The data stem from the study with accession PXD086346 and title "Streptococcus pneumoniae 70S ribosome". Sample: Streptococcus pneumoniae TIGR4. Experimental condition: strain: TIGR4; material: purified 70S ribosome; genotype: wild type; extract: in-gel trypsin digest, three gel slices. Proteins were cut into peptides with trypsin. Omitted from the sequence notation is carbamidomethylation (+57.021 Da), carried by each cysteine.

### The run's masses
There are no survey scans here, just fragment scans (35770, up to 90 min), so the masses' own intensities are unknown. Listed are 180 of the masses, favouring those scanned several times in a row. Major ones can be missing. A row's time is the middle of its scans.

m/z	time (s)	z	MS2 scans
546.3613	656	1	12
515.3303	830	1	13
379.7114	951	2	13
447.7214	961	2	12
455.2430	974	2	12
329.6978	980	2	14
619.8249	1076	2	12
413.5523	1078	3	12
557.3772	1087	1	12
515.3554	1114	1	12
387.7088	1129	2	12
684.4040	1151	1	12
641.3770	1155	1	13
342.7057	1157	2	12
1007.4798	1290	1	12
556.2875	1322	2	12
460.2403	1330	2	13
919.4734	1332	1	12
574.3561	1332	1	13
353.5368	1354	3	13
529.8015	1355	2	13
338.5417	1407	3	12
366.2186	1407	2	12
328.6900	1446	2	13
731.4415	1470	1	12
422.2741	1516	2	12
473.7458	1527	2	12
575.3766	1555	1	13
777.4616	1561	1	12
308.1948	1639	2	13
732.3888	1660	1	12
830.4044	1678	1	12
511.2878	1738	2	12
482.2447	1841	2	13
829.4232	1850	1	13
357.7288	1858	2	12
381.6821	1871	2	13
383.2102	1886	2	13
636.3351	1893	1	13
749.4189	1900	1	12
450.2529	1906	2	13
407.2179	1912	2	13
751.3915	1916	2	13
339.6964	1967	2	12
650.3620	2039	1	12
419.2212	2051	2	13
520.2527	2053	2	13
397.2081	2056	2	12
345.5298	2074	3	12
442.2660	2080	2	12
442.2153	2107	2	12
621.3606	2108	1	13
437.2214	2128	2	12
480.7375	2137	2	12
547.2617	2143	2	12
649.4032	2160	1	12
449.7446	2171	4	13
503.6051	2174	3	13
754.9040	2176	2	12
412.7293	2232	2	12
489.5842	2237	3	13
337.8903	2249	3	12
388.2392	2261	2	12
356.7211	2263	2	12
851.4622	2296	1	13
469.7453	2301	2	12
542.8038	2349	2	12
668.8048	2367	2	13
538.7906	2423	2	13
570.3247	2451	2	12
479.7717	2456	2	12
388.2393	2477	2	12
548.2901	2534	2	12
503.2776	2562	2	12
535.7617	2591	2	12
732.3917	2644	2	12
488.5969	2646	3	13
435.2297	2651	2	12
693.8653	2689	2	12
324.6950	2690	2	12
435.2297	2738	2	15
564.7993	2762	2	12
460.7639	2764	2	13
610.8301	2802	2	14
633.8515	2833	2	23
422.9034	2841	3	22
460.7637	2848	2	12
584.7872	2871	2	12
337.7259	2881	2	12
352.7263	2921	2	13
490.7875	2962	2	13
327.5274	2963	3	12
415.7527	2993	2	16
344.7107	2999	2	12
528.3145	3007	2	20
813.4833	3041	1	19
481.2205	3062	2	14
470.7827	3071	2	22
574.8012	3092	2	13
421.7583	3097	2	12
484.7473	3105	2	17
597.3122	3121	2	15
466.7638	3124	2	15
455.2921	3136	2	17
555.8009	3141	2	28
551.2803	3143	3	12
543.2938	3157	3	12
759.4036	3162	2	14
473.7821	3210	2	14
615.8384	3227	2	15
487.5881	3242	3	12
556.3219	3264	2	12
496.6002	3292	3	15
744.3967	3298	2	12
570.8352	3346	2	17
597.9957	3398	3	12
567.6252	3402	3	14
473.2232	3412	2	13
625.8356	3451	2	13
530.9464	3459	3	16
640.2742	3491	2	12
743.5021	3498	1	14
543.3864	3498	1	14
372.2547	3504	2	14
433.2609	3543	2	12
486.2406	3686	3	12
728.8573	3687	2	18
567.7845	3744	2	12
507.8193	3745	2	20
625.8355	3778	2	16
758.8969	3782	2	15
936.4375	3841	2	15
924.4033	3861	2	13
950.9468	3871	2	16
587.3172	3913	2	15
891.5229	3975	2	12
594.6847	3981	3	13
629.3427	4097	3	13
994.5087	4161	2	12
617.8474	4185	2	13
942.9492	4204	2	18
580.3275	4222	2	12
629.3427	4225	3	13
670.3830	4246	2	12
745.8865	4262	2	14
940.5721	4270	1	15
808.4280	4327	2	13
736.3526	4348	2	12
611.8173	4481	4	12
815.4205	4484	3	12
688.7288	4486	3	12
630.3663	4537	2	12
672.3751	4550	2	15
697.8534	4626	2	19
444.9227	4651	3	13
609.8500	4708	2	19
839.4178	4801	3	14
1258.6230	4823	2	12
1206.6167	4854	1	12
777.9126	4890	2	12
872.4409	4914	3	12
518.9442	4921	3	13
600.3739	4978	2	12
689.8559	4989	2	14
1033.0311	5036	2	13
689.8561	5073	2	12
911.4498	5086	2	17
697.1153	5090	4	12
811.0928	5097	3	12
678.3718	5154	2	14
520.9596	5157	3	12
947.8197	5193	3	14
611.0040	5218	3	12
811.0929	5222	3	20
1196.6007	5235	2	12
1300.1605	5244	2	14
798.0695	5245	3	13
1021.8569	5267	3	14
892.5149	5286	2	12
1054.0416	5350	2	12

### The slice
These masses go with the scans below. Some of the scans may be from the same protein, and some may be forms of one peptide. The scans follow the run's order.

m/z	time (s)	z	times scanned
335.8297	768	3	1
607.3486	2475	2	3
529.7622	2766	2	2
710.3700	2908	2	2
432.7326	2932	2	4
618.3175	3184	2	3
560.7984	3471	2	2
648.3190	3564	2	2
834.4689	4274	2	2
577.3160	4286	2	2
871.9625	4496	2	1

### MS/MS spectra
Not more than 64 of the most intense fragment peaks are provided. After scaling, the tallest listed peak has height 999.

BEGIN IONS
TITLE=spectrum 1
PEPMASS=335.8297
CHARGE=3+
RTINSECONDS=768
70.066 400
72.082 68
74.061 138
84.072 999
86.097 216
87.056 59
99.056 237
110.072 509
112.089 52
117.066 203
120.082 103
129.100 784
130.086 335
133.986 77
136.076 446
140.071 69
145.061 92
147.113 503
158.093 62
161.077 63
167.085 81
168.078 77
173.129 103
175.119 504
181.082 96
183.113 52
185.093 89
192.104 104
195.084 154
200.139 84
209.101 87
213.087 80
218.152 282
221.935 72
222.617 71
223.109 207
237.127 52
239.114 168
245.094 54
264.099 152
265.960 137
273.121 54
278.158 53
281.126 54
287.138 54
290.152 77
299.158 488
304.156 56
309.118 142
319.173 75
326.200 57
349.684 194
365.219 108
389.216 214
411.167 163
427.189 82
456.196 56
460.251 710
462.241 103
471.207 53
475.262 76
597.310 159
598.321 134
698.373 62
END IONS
Likeliest peptide: GSYTHAVDR (0.99)
Marked peaks: 175.119 = y_1+, 389.216 = y_3+, 460.251 = y_4+, 597.310 = y_5+, 299.158 = y_5++, 349.684 = y_6++, 145.061 = b_2+, 158.093 = y_1-NH3+, 273.121 = y_2-NH3+, 290.152 = y_5-H2O++, 117.066 = a_2+, 72.082 = immonium V, 74.061 = immonium T, 110.072 = immonium H, 136.076 = immonium Y

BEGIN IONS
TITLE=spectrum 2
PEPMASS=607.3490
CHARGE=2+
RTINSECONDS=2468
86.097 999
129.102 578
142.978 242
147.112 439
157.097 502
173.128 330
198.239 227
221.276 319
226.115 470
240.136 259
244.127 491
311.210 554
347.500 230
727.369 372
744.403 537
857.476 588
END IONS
Likeliest peptide: VGSIIQQNNIK (0.99)
Marked peaks: 147.112 = y_1+, 744.403 = y_6+, 857.476 = y_7+, 157.097 = b_2+, 244.127 = b_3+, 727.369 = y_6-NH3+, 226.115 = b_3-H2O+, 129.102 = a_2+, 86.097 = immonium L/I

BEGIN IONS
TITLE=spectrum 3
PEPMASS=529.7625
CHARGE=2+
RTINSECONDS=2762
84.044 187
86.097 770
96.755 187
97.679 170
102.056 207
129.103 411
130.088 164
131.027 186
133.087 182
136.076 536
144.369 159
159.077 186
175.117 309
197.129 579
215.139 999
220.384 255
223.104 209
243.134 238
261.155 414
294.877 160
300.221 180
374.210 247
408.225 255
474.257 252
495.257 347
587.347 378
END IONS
Likeliest peptide: ELASYSFNK (0.95)
Marked peaks: 261.155 = y_2+, 408.225 = y_3+, 495.257 = y_4+, 243.134 = b_2+, 129.103 = y_1-H2O+, 130.088 = y_1-NH3+, 102.056 = a_1+, 215.139 = a_2+, 159.077 = int. AS, 84.044 = immonium E-H2O, 86.097 = immonium L/I, 136.076 = immonium Y

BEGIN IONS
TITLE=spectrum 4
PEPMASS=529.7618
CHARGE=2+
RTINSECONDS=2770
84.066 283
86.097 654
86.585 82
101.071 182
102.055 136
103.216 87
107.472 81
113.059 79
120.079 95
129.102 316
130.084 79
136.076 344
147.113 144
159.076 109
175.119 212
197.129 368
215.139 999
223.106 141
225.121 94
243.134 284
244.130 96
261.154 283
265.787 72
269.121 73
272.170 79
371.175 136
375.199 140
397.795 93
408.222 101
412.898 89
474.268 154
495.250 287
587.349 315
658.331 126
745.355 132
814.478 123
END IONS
Same precursor as scan 3 and at about the same time. Recurring here: that scan's b_2+, y_2+, y_3+ and y_4+.
Likeliest peptide: ELASYSFNK (0.99)
Marked peaks: 147.113 = y_1+, 261.154 = y_2+, 408.222 = y_3+, 495.250 = y_4+, 658.331 = y_5+, 745.355 = y_6+, 243.134 = b_2+, 129.102 = y_1-H2O+, 130.084 = y_1-NH3+, 244.130 = y_2-NH3+, 225.121 = b_2-H2O+, 102.055 = a_1+, 215.139 = a_2+, 159.076 = int. AS, 86.097 = immonium L/I, 120.079 = immonium F, 136.076 = immonium Y
Probable second peptide in the scan: LEQVLVAER (2+, m/z 528.81): 175.119 = y_1+, 375.199 = y_3+, 474.268 = y_4+, 587.349 = y_5+, 814.478 = y_7+

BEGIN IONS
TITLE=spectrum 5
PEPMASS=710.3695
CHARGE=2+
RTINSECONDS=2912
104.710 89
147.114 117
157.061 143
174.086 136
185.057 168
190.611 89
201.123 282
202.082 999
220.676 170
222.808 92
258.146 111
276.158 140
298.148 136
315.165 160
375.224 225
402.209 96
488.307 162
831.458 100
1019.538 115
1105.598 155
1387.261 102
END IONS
Likeliest peptide: SNLSTSNDIIVEK (0.99)
Marked peaks: 147.114 = y_1+, 276.158 = y_2+, 375.224 = y_3+, 488.307 = y_4+, 202.082 = b_2+, 315.165 = b_3+, 258.146 = y_2-H2O+, 185.057 = b_2-NH3+, 174.086 = a_2+, 201.123 = int. LS

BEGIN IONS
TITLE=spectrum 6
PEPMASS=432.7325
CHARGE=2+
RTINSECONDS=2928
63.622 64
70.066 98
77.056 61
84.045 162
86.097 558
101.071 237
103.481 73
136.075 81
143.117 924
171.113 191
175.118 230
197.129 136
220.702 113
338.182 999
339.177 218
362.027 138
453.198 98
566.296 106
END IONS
Likeliest peptide: GLQLDYR (0.90)
Marked peaks: 175.118 = y_1+, 338.182 = y_2+, 566.296 = y_4+, 171.113 = b_2+, 143.117 = a_2+, 84.045 = immonium Q-NH3, 86.097 = immonium L/I, 101.071 = immonium Q, 136.075 = immonium Y

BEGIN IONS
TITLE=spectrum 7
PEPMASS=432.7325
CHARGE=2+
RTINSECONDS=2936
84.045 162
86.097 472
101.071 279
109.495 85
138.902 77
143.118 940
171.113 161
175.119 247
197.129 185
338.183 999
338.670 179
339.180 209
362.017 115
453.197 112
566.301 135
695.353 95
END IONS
Same precursor as scan 6 and at about the same time. The peaks in common include that scan's b_2+, y_1+, y_2+ and y_4+.
Likeliest peptide: GLQLDYR (0.90)
Marked peaks: 175.119 = y_1+, 338.183 = y_2+, 566.301 = y_4+, 171.113 = b_2+, 338.670 = y_5-H2O++, 143.118 = a_2+, 84.045 = immonium Q-NH3, 86.097 = immonium L/I, 101.071 = immonium Q

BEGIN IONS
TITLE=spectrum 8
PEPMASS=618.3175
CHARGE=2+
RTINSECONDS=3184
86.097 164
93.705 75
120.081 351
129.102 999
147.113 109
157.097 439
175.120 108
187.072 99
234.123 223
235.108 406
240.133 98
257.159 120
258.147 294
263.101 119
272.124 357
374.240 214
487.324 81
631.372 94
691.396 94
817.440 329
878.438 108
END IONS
Likeliest peptide: GVDFGEGSIVQK (0.99)
Marked peaks: 147.113 = y_1+, 374.240 = y_3+, 487.324 = y_4+, 631.372 = y_6+, 817.440 = y_8+, 157.097 = b_2+, 272.124 = b_3+, 257.159 = y_2-H2O+, 258.147 = y_2-NH3+, 129.102 = a_2+, 187.072 = int. GE, 235.108 = int. DF-CO, 263.101 = int. DF, 86.097 = immonium L/I, 120.081 = immonium F

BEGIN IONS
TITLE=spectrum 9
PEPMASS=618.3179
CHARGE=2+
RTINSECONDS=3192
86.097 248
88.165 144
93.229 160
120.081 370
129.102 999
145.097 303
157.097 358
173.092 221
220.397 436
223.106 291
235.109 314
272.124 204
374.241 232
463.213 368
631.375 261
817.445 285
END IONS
The same precursor as scan 8 and at about the same time. The peaks in common include scan 8's b_2+, b_3+, y_3+, y_6+ and y_8+.
Likeliest peptide: GVDFGEGSIVQK (0.90)
Marked peaks: 374.241 = y_3+, 631.375 = y_6+, 817.445 = y_8+, 157.097 = b_2+, 272.124 = b_3+, 129.102 = a_2+, 86.097 = immonium L/I, 120.081 = immonium F

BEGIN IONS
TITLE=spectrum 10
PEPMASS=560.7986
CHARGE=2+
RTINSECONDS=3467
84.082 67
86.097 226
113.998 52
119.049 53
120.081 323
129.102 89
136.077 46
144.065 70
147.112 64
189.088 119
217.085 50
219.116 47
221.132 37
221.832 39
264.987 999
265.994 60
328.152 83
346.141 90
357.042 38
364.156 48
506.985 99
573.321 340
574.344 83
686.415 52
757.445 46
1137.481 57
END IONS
Likeliest peptide: DTFAIPETVK (0.99)
Marked peaks: 147.112 = y_1+, 573.321 = y_5+, 686.415 = y_6+, 757.445 = y_7+, 217.085 = b_2+, 364.156 = b_3+, 129.102 = y_1-H2O+, 346.141 = b_3-H2O+, 189.088 = a_2+, 328.152 = int. PET, 84.082 = immonium K-NH3, 86.097 = immonium L/I, 120.081 = immonium F

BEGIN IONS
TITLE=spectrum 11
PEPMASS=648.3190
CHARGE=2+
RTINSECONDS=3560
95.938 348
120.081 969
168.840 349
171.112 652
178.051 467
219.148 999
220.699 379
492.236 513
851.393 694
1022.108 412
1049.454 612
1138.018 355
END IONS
Likeliest peptide: FVPTLMDDTTR (0.60)
Marked peaks: 492.236 = y_4+, 851.393 = y_7+, 219.148 = a_2+, 120.081 = immonium F

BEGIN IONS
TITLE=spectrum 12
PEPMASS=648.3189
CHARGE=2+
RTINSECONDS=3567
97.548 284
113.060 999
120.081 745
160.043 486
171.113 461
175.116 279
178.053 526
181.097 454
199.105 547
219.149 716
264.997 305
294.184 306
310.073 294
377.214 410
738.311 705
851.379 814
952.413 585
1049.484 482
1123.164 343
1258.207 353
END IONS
Likeliest peptide: FVPTLMDDTTR (0.99)
Marked peaks: 175.116 = y_1+, 377.214 = y_3+, 738.311 = y_6+, 851.379 = y_7+, 952.413 = y_8+, 1049.484 = y_9+, 219.149 = a_2+, 171.113 = int. PT-CO, 181.097 = int. PT-H2O, 199.105 = int. PT, 120.081 = immonium F

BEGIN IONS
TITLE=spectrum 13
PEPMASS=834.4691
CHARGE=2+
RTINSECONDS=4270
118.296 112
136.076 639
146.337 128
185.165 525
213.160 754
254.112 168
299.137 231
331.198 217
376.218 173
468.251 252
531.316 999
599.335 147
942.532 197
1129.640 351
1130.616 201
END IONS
Likeliest peptide: IVYYPSSITIPSSIK (0.90)
Marked peaks: 531.316 = y_5+, 1129.640 = y_11+, 213.160 = b_2+, 376.218 = b_3+, 185.165 = a_2+, 136.076 = immonium Y

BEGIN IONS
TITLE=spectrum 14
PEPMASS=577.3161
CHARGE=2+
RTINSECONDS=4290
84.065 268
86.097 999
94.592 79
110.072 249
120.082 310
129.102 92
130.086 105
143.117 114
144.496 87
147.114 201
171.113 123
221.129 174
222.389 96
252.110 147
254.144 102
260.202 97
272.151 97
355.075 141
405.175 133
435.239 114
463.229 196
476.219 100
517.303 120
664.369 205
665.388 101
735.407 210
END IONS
Likeliest peptide: IGTFAFADAIK (0.99)
Marked peaks: 147.114 = y_1+, 260.202 = y_2+, 517.303 = y_5+, 664.369 = y_6+, 735.407 = y_7+, 171.113 = b_2+, 129.102 = y_1-H2O+, 130.086 = y_1-NH3+, 143.117 = a_2+, 86.097 = immonium L/I, 120.082 = immonium F

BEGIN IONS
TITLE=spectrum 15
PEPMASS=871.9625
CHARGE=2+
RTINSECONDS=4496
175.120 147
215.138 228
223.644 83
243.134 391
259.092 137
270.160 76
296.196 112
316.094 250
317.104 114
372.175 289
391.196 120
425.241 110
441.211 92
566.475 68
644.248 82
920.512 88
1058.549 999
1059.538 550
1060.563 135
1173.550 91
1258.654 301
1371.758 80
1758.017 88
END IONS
Likeliest peptide: LEEISLPNSLETIER (0.90)
Marked peaks: 175.120 = y_1+, 1058.549 = y_9+, 1258.654 = y_11+, 1371.758 = y_12+, 243.134 = b_2+, 372.175 = b_3+, 215.138 = a_2+, 259.092 = int. EE

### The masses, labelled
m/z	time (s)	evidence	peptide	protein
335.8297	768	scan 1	GSYTHAVDR	endA
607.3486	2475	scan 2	VGSIIQQNNIK	pcpA
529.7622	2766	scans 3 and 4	ELASYSFNK	pcpA
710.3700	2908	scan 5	SNLSTSNDIIVEK	pcpA
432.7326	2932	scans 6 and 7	GLQLDYR	endA
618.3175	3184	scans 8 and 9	GVDFGEGSIVQK	ecfT
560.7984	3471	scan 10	DTFAIPETVK	pcpA
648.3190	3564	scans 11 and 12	FVPTLMDDTTR	ecfT
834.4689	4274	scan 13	IVYYPSSITIPSSIK	pcpA
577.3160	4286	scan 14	IGTFAFADAIK	pcpA
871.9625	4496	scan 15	LEEISLPNSLETIER	pcpA

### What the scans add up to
- Scans 1, 6 and 7: 2 peptides of DNA-entry nuclease (endA, P0A3S3). These scans cover residues 150-158 and 260-266 of its 274 residues.
- Scans 2, 3, 4, 5, 10, 13, 14 and 15: 7 peptides of Choline binding protein PcpA (pcpA, A0A0H2USF9). These scans cover residues 40-50, 116-130, 284-292, 308-333, 406-415 and 429-441 of its 621 residues.
- Scans 8, 9 and 12: 2 peptides of Energy-coupling factor transporter transmembrane protein EcfT (ecfT, A0A0H2USC1). These scans cover residues 166-176 and 185-196 of its 264 residues. Scan 11 may belong here too.